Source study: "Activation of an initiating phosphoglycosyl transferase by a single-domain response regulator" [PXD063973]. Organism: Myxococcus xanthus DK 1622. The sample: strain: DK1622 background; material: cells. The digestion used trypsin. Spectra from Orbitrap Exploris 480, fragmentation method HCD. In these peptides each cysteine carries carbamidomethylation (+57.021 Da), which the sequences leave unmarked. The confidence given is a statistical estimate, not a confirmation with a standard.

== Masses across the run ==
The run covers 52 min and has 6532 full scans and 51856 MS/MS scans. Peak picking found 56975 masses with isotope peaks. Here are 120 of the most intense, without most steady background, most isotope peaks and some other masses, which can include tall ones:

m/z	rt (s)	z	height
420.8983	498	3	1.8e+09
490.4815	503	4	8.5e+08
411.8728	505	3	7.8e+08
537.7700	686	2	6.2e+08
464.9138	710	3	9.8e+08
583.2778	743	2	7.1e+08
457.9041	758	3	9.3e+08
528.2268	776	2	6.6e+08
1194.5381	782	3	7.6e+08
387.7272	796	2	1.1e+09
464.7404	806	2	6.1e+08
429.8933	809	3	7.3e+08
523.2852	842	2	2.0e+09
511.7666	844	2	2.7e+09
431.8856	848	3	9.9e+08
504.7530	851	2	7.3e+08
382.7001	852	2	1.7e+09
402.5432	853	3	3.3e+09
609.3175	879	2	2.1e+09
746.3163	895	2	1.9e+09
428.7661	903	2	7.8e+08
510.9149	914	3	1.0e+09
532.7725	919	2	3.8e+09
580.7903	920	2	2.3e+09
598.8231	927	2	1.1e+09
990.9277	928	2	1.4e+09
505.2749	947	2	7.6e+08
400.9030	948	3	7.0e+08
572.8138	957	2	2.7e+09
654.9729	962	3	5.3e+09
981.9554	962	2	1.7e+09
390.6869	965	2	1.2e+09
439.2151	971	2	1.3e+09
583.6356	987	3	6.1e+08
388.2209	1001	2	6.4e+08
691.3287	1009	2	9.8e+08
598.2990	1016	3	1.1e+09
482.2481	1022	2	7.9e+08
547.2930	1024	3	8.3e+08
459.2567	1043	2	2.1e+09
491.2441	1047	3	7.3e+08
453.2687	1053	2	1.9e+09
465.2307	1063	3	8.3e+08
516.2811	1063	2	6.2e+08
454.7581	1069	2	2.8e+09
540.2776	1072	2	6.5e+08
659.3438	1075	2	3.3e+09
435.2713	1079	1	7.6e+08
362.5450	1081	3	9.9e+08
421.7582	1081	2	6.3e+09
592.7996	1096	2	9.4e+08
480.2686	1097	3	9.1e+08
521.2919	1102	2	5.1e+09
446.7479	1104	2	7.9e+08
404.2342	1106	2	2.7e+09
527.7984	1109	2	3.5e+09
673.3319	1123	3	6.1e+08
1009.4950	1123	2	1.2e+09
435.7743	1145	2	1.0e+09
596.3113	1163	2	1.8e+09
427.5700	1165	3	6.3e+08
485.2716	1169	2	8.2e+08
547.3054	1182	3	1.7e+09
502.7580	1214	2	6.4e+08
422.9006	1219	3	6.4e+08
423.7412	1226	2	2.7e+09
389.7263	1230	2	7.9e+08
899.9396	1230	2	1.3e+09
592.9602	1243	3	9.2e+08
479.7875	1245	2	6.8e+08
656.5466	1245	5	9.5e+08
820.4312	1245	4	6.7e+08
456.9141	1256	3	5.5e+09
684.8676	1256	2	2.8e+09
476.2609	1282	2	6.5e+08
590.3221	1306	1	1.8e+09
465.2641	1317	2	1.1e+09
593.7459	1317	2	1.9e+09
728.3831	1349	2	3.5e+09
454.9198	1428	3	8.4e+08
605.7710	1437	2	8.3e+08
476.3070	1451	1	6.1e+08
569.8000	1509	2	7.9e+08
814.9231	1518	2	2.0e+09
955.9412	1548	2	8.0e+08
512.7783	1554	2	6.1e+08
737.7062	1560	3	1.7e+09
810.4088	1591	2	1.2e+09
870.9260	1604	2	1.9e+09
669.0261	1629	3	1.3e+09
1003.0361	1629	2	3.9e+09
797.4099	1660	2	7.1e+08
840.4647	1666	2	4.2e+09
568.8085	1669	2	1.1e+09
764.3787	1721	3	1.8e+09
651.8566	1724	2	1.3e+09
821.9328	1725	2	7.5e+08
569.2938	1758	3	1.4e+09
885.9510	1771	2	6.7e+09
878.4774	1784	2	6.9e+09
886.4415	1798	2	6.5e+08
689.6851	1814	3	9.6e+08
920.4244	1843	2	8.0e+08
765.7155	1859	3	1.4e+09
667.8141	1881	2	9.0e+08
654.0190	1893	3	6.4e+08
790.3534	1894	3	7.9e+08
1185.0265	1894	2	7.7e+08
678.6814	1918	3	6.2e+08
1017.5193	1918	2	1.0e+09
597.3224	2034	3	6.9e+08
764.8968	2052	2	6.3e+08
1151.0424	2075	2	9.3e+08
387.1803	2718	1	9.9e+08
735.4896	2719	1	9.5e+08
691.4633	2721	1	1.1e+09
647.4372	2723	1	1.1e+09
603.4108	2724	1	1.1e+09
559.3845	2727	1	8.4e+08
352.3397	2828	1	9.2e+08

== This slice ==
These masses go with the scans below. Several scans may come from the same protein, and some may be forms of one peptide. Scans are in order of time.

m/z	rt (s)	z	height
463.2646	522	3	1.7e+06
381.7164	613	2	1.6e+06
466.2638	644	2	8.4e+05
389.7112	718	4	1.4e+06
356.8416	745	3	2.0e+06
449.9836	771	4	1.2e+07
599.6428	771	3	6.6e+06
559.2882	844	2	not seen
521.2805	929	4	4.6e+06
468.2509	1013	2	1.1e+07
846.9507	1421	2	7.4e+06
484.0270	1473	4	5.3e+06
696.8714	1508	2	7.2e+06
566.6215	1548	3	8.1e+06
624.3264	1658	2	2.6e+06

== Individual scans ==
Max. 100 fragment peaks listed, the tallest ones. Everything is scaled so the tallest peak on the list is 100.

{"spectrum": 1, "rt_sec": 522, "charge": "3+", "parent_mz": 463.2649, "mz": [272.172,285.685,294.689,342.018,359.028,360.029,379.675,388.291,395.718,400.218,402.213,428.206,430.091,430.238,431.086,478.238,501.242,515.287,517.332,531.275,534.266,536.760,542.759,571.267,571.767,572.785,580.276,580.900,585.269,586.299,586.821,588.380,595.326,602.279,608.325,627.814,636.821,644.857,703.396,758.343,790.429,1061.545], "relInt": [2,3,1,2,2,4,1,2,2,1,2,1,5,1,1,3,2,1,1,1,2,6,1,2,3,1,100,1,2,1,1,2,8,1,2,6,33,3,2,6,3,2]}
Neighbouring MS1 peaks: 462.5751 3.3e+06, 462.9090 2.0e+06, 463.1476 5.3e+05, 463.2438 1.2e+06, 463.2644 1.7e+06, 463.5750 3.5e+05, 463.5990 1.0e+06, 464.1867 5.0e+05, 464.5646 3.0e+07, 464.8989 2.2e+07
Peak annotations:
ion	m/z
y5-H2O 2+	285.685
y5 2+	294.689
y3	388.291
y7 2+	395.718
y12 3+	430.238
y4	517.332
y10 2+	531.275
y11 2+	595.326
y12 2+	644.857
y6	703.396
y7	790.429
y10	1061.545
ID: VVKDGVSDAELKK
Confidence: strong, 90%
Lower-ranked matches: nothing close
Source protein: Peptidase, M16 (Pitrilysin) family (MXAN_0791, Q1DE69)

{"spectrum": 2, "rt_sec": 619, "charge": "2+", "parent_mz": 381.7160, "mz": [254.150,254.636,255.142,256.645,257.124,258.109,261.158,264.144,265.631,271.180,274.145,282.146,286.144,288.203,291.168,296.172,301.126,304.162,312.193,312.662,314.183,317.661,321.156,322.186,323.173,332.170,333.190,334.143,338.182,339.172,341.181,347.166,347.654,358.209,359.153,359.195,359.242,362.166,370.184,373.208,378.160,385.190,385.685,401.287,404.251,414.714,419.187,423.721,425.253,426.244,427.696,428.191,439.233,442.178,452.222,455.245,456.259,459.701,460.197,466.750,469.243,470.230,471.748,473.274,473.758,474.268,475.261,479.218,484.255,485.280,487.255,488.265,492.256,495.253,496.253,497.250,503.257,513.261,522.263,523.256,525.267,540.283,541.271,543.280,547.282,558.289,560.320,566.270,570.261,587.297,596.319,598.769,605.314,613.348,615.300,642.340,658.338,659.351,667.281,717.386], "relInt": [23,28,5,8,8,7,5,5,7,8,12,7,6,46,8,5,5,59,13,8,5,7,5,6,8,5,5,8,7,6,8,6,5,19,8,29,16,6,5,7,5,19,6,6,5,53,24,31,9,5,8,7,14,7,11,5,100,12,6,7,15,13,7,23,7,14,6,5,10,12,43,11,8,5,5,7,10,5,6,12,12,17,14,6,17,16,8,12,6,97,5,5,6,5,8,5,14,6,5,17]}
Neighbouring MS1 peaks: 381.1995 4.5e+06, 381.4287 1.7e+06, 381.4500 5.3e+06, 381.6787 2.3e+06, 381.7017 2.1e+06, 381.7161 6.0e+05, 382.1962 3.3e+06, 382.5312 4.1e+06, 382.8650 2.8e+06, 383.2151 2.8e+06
Peak annotations: no ion series assigned
ID: none found

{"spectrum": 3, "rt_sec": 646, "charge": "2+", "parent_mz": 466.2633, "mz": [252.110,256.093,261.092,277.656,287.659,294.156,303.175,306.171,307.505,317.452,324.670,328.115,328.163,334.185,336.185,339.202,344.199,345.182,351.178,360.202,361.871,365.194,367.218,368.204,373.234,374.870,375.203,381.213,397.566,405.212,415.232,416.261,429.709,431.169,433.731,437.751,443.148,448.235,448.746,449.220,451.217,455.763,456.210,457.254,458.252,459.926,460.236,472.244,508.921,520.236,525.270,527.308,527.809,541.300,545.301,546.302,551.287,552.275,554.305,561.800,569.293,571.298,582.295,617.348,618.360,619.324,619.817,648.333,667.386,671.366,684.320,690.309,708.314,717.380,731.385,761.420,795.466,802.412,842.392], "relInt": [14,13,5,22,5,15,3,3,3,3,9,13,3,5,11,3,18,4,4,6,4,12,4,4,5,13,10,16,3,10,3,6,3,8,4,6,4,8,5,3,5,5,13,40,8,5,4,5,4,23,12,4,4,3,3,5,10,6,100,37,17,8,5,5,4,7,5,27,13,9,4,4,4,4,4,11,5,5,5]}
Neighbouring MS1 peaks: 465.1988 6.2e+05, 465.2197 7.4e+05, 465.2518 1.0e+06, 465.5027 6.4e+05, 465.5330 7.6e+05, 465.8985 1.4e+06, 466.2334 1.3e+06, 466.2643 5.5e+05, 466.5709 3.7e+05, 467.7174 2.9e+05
Peak annotations:
ion	m/z
y4-NH3 2+	252.110
b6-NH3 2+	306.171
y5 2+	324.670
y6 2+	381.213
y3	405.212
y7 2+	437.751
p-H2O 2+	457.254
y4	520.236
b5	527.308
y5	648.333
y6	761.420
ID: GLLKDTER
Confidence: very strong, 98%
Lower-ranked matches: nothing close
Source protein: Response regulator (MXAN_6627, Q1CXX8)
Another precursor seems to contribute: ASDPDDKLPPQGR, charge 3, m/z 465.90; its peaks: y3 360.202, y5 554.305, y6 667.386, b8 842.392

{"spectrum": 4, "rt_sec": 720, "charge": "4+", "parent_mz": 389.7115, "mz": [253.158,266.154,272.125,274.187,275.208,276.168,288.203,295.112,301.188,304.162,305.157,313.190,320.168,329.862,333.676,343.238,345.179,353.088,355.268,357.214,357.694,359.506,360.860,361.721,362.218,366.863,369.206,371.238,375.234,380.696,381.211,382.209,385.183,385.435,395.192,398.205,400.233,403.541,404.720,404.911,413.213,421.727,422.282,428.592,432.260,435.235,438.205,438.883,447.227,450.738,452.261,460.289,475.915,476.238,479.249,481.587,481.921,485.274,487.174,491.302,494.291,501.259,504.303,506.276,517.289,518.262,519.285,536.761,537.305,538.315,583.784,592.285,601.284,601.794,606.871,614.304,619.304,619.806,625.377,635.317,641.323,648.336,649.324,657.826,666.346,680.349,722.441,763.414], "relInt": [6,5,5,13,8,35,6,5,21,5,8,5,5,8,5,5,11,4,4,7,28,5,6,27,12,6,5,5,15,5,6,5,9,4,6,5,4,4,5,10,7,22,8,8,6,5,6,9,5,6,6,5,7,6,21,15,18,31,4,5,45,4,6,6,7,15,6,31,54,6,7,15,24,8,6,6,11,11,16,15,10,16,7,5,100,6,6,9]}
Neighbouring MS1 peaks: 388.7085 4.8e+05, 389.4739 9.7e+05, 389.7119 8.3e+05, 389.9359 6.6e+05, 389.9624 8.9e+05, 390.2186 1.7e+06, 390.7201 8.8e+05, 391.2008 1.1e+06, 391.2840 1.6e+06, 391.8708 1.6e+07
Peak annotations:
ion	m/z
y2	276.168
b6-NH3 2+	320.168
b3	355.268
y3	375.234
y6 2+	382.209
int. N[Deamidated]GHK	438.205
y11 3+	438.883
y7 2+	450.738
b8-H2O 2+	452.261
y8 2+	479.249
y12 3+	481.587
y12 3+ iso1	481.921
y4	506.276
y9 2+	536.761
y10-H2O 2+	592.285
y10 2+	601.284
y5	635.317
y11 2+	657.826
y6	763.414
ID: LKLEN[Deamidated]GHKEMVTR
Confidence: very strong, 99%
Lower-ranked matches: nothing close
Source protein: Transcription termination factor Rho (rho, Q1D9H4)

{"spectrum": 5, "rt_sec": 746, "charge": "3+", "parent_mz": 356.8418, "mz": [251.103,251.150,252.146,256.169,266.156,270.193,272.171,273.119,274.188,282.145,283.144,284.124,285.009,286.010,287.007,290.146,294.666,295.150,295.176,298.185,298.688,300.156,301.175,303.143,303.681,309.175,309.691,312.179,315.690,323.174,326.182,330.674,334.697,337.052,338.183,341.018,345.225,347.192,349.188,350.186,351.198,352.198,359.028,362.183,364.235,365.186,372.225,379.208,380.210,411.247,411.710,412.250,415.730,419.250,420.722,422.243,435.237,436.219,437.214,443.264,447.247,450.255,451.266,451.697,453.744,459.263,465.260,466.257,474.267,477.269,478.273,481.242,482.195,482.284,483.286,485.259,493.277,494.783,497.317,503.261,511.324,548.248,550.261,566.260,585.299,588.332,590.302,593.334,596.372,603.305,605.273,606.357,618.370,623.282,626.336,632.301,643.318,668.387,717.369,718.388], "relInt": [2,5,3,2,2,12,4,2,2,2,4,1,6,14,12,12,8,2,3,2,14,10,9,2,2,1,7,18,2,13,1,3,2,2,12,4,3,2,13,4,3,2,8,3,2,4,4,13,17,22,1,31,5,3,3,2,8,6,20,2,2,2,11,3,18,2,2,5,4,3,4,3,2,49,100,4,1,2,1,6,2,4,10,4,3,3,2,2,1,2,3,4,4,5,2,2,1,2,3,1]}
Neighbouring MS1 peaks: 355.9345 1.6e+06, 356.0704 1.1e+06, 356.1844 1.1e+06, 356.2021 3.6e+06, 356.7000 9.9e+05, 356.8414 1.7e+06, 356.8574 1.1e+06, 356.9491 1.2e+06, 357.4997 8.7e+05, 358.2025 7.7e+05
Peak annotations:
ion	m/z
y2-NH3	273.119
y2	290.146
y5-H2O 2+	303.143
b3	349.188
y3	437.214
b5	503.261
y4-H2O	548.248
y4	566.260
y5-H2O	605.273
y5	623.282
b6	632.301
ID: KYGPGEFDR
Confidence: strong, 90%
Lower-ranked matches: nothing close
Source protein: Peptidase, M16 (Pitrilysin) family (MXAN_0791, Q1DE69)
Another precursor seems to contribute: THLEHIYR, charge 3, m/z 356.86; its peaks: y2 338.183, b3 352.198, y3 451.266, b4 481.242, y5 717.369

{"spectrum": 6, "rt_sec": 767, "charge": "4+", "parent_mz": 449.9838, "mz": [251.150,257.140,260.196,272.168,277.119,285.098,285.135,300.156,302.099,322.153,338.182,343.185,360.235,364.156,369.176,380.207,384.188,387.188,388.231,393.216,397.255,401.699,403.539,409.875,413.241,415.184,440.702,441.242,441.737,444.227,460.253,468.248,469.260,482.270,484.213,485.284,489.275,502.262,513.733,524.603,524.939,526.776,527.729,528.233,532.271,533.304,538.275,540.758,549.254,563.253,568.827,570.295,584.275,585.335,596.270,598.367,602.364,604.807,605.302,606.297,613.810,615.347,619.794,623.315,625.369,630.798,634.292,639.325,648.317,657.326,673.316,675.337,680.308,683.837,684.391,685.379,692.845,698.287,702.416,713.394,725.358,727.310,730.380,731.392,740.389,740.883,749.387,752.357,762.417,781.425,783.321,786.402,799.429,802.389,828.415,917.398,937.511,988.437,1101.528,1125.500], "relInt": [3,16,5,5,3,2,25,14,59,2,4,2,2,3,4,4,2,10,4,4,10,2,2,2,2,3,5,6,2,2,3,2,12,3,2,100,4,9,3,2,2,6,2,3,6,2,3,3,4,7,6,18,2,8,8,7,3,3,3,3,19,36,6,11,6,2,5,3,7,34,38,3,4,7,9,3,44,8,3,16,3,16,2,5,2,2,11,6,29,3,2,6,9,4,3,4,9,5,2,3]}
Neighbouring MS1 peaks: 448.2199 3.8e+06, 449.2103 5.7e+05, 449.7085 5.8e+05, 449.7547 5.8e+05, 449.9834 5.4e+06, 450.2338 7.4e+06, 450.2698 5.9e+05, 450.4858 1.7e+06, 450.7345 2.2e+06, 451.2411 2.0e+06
Peak annotations:
ion	m/z
y2	260.196
b3	300.156
y3	397.255
b4	413.241
y8-H2O 2+	460.253
y8 2+	469.260
y9 2+	526.776
y10 2+	570.295
y11-H2O 2+	604.807
y11-NH3 2+	605.302
y11 2+	613.810
y12-H2O 2+	648.317
y12 2+	657.326
y13-H2O 2+	683.837
y13 2+	692.845
y14-H2O 2+	740.389
y14-NH3 2+	740.883
y14 2+	749.387
y7	781.425
y8	937.511
ID: AEVLASSSDRPTADHLK
Confidence: very strong, 99%
Lower-ranked matches: nothing close
Source protein: Transcription termination factor Rho (rho, Q1D9H4)
Another precursor seems to contribute: ADDLPAAAR, charge 2, m/z 450.23; its peaks: b3 302.099, y4 388.231, b4 415.184, y5 485.284, y6 598.367, y7 713.394

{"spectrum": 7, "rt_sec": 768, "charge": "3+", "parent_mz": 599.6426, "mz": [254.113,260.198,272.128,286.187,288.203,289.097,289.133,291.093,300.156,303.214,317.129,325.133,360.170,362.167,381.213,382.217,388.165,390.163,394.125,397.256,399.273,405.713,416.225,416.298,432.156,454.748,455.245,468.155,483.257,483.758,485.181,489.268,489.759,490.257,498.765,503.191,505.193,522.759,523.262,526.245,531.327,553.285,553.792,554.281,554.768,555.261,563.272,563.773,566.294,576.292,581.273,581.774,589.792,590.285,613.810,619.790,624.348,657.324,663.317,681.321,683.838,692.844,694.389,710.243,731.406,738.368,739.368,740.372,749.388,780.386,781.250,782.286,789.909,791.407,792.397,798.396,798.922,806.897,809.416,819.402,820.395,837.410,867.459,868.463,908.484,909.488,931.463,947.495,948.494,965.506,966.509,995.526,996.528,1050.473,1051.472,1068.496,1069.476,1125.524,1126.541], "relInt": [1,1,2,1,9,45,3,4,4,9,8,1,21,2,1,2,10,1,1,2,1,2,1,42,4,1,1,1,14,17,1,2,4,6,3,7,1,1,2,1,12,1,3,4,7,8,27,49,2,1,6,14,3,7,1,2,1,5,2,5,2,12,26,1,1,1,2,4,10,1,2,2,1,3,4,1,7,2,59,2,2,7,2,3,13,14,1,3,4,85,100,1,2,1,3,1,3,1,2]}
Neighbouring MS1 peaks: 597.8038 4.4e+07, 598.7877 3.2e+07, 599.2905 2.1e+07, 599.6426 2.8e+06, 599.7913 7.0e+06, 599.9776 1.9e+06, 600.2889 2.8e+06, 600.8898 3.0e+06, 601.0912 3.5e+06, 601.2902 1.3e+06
The same neutral mass as scan 6, in a different charge state and at about the same time. Shared peaks include scan 6's b3, y2, y3, y11 2+, y12 2+, y13 2+ and y14 2+.
Peak annotations:
ion	m/z
y2	260.198
b3	300.156
y3	397.256
y5-NH3	566.294
y11 2+	613.810
y12 2+	657.324
y13-H2O 2+	683.838
y13 2+	692.844
y14 2+	749.388
y15-H2O 2+	789.909
y15 2+	798.922
ID: AEVLASSSDRPTADHLK
Confidence: strong, 90%
Lower-ranked matches: nothing close
Source protein: Transcription termination factor Rho (rho, Q1D9H4)
Another precursor seems to contribute: ACGVDYDIRK, charge 2, m/z 598.79; its peaks: b3 289.097, y2 303.214, b4 388.165, y3 416.298, b5 503.191, y4 531.327, y5 694.389, y6 809.416, y7 908.484, y8 965.506, b9 1050.473

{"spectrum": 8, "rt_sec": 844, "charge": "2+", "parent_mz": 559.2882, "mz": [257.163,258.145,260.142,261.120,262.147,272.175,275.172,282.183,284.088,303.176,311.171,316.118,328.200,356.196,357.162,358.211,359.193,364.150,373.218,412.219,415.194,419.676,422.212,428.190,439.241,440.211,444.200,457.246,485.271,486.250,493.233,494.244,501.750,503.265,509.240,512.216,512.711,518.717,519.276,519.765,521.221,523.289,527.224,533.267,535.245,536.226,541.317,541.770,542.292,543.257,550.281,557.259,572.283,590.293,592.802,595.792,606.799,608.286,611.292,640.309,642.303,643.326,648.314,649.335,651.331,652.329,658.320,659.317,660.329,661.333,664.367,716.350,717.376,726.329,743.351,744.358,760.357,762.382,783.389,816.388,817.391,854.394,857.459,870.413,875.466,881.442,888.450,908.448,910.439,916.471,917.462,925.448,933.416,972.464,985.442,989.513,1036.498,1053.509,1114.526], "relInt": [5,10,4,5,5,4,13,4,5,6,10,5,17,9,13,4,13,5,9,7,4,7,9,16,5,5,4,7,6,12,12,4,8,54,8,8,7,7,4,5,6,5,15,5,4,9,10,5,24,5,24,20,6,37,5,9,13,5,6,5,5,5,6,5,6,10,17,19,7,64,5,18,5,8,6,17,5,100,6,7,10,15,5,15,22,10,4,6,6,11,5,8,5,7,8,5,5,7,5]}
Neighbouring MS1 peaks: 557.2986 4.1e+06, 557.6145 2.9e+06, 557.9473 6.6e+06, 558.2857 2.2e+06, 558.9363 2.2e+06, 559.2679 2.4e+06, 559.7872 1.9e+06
Peak annotations:
ion	m/z
y2-H2O	257.163
y2-NH3	258.145
y2	275.172
a4	328.200
b4	356.196
int. PMQ	357.162
b5-NH3	440.211
b5	457.246
y9-H2O 2+	486.250
y4	503.265
p-H2O 2+	550.281
y5-H2O	572.283
y5	590.293
y6-H2O	643.326
y6	661.333
y7-H2O	744.358
y7	762.382
y8-H2O	857.459
y8	875.466
y9	989.513
ID: GANLTASPMQK
Confidence: very strong, 99%
Lower-ranked matches: nothing close
Source protein: Response regulator (MXAN_6627, Q1CXX8)

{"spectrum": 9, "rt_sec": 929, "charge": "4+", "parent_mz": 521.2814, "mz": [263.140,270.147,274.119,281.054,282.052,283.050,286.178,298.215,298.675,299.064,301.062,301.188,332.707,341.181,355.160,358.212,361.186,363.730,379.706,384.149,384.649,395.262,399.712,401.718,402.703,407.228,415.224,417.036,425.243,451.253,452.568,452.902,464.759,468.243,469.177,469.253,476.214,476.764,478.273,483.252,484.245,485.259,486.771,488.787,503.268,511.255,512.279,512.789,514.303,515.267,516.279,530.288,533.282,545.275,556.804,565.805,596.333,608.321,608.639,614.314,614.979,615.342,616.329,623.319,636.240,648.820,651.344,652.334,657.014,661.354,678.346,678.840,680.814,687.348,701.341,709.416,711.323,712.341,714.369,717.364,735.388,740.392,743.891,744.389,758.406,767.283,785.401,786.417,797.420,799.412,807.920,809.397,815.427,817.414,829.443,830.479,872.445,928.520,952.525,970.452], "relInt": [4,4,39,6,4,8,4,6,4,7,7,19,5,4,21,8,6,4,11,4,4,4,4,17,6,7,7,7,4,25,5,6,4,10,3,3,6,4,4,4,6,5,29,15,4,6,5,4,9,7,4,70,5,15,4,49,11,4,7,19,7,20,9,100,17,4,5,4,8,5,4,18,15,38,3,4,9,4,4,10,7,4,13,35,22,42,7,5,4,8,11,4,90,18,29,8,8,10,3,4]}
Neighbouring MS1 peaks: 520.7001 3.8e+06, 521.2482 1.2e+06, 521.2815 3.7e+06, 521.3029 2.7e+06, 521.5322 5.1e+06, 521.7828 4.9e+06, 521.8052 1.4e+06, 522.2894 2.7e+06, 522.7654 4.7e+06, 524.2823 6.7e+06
Peak annotations:
ion	m/z
b5 2+	298.675
int. PEQ	355.160
y7 2+	401.718
y8 2+	451.253
b8-NH3 2+	468.243
b8 2+	476.764
y9 2+	486.771
b9-H2O 2+	503.268
b9 2+	512.279
y4-NH3	515.267
y10 2+	530.288
y11-H2O 2+	556.804
y11 2+	565.805
y17 3+	614.314
y12 2+	623.319
y18 3+	657.014
y13-H2O 2+	678.346
y13-NH3 2+	678.840
y13 2+	687.348
y6-NH3	714.369
y14 2+	743.891
y7-NH3	785.401
y15-NH3 2+	799.412
y15 2+	807.920
y16 2+	872.445
ID: IKPEQLQDASAVAAQSNRR
Confidence: very strong, 99%
Lower-ranked matches: nothing close
Source protein: Response regulator (MXAN_6627, Q1CXX8)
Another precursor seems to contribute: LLAETGVNPK, charge 2, m/z 521.30; its peaks: b3 298.215, y3 358.212, y5 514.303, y7 744.389, y8 815.427

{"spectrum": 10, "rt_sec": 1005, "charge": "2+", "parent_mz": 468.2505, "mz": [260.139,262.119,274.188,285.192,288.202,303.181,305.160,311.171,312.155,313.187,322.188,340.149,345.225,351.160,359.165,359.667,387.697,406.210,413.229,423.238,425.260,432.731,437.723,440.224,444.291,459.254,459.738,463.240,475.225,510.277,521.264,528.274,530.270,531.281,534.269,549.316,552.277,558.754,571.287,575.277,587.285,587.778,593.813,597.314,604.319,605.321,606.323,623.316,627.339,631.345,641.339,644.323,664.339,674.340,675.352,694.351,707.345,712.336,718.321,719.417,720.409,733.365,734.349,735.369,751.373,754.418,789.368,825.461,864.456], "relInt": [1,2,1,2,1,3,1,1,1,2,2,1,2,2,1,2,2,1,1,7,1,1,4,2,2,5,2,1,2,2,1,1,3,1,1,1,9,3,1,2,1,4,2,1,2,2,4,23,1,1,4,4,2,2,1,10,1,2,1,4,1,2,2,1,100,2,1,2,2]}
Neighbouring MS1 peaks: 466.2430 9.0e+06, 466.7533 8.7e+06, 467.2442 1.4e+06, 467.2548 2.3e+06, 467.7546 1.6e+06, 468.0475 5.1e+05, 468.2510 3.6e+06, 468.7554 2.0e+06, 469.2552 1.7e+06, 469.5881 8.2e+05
Peak annotations:
ion	m/z
a4	285.192
y2-NH3	305.160
b4	313.187
y2	322.188
y3-NH3	406.210
y3	423.238
y8 2+	432.731
p-NH3 2+	459.738
y4-H2O	534.269
y4	552.277
y5	623.316
y6	694.351
y7-H2O	733.365
y7-NH3	734.349
y7	751.373
y8	864.456
ID: ALGAAETFR
Confidence: very strong, 99%
Lower-ranked matches: nothing close
Source protein: Peptidase, M16 (Pitrilysin) family (MXAN_0791, Q1DE69)

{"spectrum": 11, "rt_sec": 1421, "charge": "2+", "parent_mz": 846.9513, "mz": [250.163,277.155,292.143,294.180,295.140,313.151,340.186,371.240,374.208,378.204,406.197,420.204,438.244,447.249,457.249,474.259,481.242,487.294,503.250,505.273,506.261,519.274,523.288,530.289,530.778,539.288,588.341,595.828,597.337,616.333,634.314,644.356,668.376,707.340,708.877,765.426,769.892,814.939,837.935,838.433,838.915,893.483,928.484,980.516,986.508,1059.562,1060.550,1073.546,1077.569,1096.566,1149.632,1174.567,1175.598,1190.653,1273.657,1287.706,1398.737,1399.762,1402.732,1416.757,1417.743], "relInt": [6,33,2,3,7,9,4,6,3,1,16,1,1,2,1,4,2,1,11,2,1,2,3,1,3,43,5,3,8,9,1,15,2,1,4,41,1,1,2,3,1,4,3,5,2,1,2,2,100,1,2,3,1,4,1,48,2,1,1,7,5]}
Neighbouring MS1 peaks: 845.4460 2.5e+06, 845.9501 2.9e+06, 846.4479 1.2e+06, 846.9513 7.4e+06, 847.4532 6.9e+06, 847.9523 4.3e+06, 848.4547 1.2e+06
Peak annotations:
ion	m/z
b2	277.155
int. PSQ-H2O	295.140
int. PSQ	313.151
int. LEP	340.186
y3	371.240
y7-H2O 2+	374.208
a3	378.204
b3	406.197
y8-H2O 2+	438.244
y8 2+	447.249
int. PSQPA	481.242
b4	503.250
int. PIPSQ	523.288
y10-NH3 2+	530.778
y10 2+	539.288
a5	588.341
y11 2+	595.828
y5	597.337
b5	616.333
y12 2+	644.356
y6	668.376
y13 2+	708.877
y7	765.426
p-NH3 2+	838.433
y8	893.483
b8	928.484
y9	980.516
y10-H2O	1059.562
y10-NH3	1060.550
y10	1077.569
b10	1096.566
y11	1190.653
y12	1287.706
y13-H2O	1398.737
y13	1416.757
ID: YLEPIPSQPAPEPVR
Confidence: very strong, 99%
Lower-ranked matches: nothing close
Source protein: Peptidase, M16 (Pitrilysin) family (MXAN_0791, Q1DE69)

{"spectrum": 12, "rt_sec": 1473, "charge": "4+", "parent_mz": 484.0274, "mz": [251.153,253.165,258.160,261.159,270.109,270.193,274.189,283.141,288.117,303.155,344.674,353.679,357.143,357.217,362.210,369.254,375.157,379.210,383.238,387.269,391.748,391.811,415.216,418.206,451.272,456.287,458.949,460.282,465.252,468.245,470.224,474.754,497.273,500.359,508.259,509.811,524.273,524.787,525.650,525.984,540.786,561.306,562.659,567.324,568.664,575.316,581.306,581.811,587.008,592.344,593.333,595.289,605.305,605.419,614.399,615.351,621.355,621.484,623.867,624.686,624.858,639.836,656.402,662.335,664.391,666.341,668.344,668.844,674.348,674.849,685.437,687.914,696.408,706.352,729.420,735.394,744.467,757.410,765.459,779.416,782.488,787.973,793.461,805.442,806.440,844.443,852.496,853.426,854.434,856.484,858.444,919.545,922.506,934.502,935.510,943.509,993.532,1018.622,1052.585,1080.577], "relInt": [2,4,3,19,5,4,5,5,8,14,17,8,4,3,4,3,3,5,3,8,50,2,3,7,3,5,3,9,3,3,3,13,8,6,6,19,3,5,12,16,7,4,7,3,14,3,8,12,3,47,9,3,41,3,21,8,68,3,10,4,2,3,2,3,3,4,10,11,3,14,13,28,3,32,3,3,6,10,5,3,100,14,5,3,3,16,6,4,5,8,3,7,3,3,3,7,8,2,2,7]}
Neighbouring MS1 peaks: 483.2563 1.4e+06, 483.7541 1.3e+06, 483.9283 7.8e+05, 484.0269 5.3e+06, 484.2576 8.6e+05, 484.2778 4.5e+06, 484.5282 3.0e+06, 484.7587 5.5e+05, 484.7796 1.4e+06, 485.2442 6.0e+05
Peak annotations:
ion	m/z
int. SAE-H2O	270.109
y2	274.189
int. PAN	283.141
int. SAE	288.117
y7-NH3 2+	383.238
y3	387.269
y7 2+	391.748
y12 3+	458.949
y8 2+	460.282
y4	500.359
y9 2+	509.811
y14 3+	525.650
y14 3+ iso1	525.984
y10 2+	567.324
y15 3+	568.664
y16 3+	592.344
y5	614.399
y11-NH3 2+	615.351
y17 3+	621.355
y11 2+	623.867
y6	685.437
y12 2+	687.914
y7-NH3	765.459
y7	782.488
y14 2+	787.973
y15 2+	852.496
y8	919.545
y9	1018.622
ID: ASAESIKLDVHPANLIVR
Confidence: very strong, 99%
Lower-ranked matches: nothing close
Source protein: Response regulator (MXAN_6627, Q1CXX8)

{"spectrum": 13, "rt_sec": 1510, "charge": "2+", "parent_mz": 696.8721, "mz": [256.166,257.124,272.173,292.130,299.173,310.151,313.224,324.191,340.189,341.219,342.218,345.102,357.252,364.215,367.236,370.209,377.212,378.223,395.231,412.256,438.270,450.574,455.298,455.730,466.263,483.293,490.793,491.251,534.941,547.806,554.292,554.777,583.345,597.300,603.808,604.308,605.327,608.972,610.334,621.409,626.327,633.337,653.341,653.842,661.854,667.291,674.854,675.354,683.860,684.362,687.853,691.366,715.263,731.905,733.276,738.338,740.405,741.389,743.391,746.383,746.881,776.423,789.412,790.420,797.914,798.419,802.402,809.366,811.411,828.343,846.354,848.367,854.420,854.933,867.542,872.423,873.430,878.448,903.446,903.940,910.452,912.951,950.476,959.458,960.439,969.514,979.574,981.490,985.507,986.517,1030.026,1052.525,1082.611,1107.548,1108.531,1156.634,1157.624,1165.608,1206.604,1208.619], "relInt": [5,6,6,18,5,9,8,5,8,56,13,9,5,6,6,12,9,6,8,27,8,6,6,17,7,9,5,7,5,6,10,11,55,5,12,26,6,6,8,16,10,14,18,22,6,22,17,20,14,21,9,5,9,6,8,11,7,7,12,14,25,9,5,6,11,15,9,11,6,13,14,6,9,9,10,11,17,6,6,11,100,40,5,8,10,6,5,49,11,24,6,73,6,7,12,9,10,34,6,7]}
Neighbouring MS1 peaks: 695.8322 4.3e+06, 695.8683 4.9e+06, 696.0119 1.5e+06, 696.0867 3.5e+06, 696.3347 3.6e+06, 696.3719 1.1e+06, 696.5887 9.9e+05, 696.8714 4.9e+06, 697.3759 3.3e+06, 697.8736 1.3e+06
Peak annotations:
ion	m/z
int. LAA	256.166
a3	313.224
b3-NH3	324.191
int. PEL	340.189
b3	341.219
y3	357.252
b4-NH3	395.231
b4	412.256
a5	455.298
y8 2+	455.730
b5-NH3	466.263
b5	483.293
y9 2+	491.251
y5	583.345
int. PDDPEL	667.291
y8	910.452
y9	981.490
y10	1052.525
y11	1165.608
ID: NLLAAPDDPELPK
Confidence: very strong, 99%
Lower-ranked matches: nothing close
Source protein: Transcription termination factor Rho (rho, Q1D9H4)

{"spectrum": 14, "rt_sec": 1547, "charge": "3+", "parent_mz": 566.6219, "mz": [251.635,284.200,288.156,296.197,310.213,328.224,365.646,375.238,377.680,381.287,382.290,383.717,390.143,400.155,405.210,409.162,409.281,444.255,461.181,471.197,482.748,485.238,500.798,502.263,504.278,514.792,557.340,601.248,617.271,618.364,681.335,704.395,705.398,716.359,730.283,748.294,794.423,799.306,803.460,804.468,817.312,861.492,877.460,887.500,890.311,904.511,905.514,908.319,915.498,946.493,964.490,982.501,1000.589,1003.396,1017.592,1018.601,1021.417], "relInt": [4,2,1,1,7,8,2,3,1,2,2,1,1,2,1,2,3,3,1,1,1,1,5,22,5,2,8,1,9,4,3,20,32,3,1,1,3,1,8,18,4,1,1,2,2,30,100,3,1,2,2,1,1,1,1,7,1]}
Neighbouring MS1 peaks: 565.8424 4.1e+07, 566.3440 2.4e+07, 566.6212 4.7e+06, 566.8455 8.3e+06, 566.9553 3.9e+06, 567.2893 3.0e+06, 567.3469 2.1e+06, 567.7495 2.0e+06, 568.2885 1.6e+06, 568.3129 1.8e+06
Peak annotations:
ion	m/z
y4 2+	251.635
y3	405.210
b9-H2O 2+	482.748
y4-NH3	485.238
y4	502.263
b6	681.335
y6	716.359
b7	794.423
b8-H2O	877.460
b9-H2O	964.490
b9	982.501
ID: LPHFADLTSVDPTER
Confidence: strong, 90%
Lower-ranked matches: nothing close
Source protein: Transcription termination factor Rho (rho, Q1D9H4)
Another precursor seems to contribute: IITVSLETVR, charge 2, m/z 565.84; its peaks: b3 328.224, y3 375.238, y4 504.278, y6 704.395, y7 803.460, y8 904.511, y9 1017.592

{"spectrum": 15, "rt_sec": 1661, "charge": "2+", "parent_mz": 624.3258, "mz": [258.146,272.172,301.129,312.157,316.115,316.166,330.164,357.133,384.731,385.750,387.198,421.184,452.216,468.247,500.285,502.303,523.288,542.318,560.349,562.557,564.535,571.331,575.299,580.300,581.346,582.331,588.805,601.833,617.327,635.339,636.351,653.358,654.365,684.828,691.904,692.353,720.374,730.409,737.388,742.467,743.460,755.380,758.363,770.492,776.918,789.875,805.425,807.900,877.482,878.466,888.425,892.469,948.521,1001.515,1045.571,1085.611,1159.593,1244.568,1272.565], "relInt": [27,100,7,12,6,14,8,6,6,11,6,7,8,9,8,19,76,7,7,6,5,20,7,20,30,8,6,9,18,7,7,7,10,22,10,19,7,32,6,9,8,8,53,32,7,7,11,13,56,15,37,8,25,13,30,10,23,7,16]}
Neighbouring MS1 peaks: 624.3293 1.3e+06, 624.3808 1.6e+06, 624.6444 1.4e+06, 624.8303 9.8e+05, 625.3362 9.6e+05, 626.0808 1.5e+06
Peak annotations:
ion	m/z
int. PAF	316.166
y6	502.303
y11 2+	523.288
y12-NH3 2+	580.300
y12 2+	588.805
y7	617.327
y8	730.409
y9	877.482
y10	948.521
y11	1045.571
y12-NH3	1159.593
ID: AMPAFLDGAAGVK
Confidence: very strong, 99%
Lower-ranked matches: nothing close
Source protein: Putative alanine dehydrogenase (MXAN_7463, Q1CVK6)

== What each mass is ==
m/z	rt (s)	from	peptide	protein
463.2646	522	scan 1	VVKDGVSDAELKK	Peptidase, M16 (Pitrilysin) family (Q1DE69)
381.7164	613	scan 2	unknown	-
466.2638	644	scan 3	GLLKDTER	Response regulator (Q1CXX8)
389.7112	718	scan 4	LKLEN[Deamidated]GHKEMVTR	rho
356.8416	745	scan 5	KYGPGEFDR	Peptidase, M16 (Pitrilysin) family (Q1DE69)
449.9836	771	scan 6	AEVLASSSDRPTADHLK	rho
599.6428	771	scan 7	AEVLASSSDRPTADHLK	rho
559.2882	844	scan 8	GANLTASPMQK	Response regulator (Q1CXX8)
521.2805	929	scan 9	IKPEQLQDASAVAAQSNRR	Response regulator (Q1CXX8)
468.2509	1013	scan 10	ALGAAETFR	Peptidase, M16 (Pitrilysin) family (Q1DE69)
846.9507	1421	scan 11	YLEPIPSQPAPEPVR	Peptidase, M16 (Pitrilysin) family (Q1DE69)
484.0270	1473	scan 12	ASAESIKLDVHPANLIVR	Response regulator (Q1CXX8)
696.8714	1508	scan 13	NLLAAPDDPELPK	rho
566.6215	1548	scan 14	LPHFADLTSVDPTER	rho
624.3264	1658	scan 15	AMPAFLDGAAGVK	Putative alanine dehydrogenase (Q1CVK6)

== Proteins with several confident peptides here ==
- Scans 1, 5, 10 and 11: 4 peptides of Peptidase, M16 (Pitrilysin) family (MXAN_0791, Q1DE69). These scans cover residues 116-124, 263-277, 385-397 and 419-427 of its 484 residues.
- Scans 3, 8, 9 and 12: 4 peptides of Response regulator (MXAN_6627, Q1CXX8). These scans cover residues 204-214, 304-322, 331-338 and 369-386 of its 470 residues.
- Scans 4, 6, 7, 13 and 14: 4 peptides of Transcription termination factor Rho (rho, Q1D9H4). These scans cover residues 227-239, 283-310 and 375-391 of its 566 residues.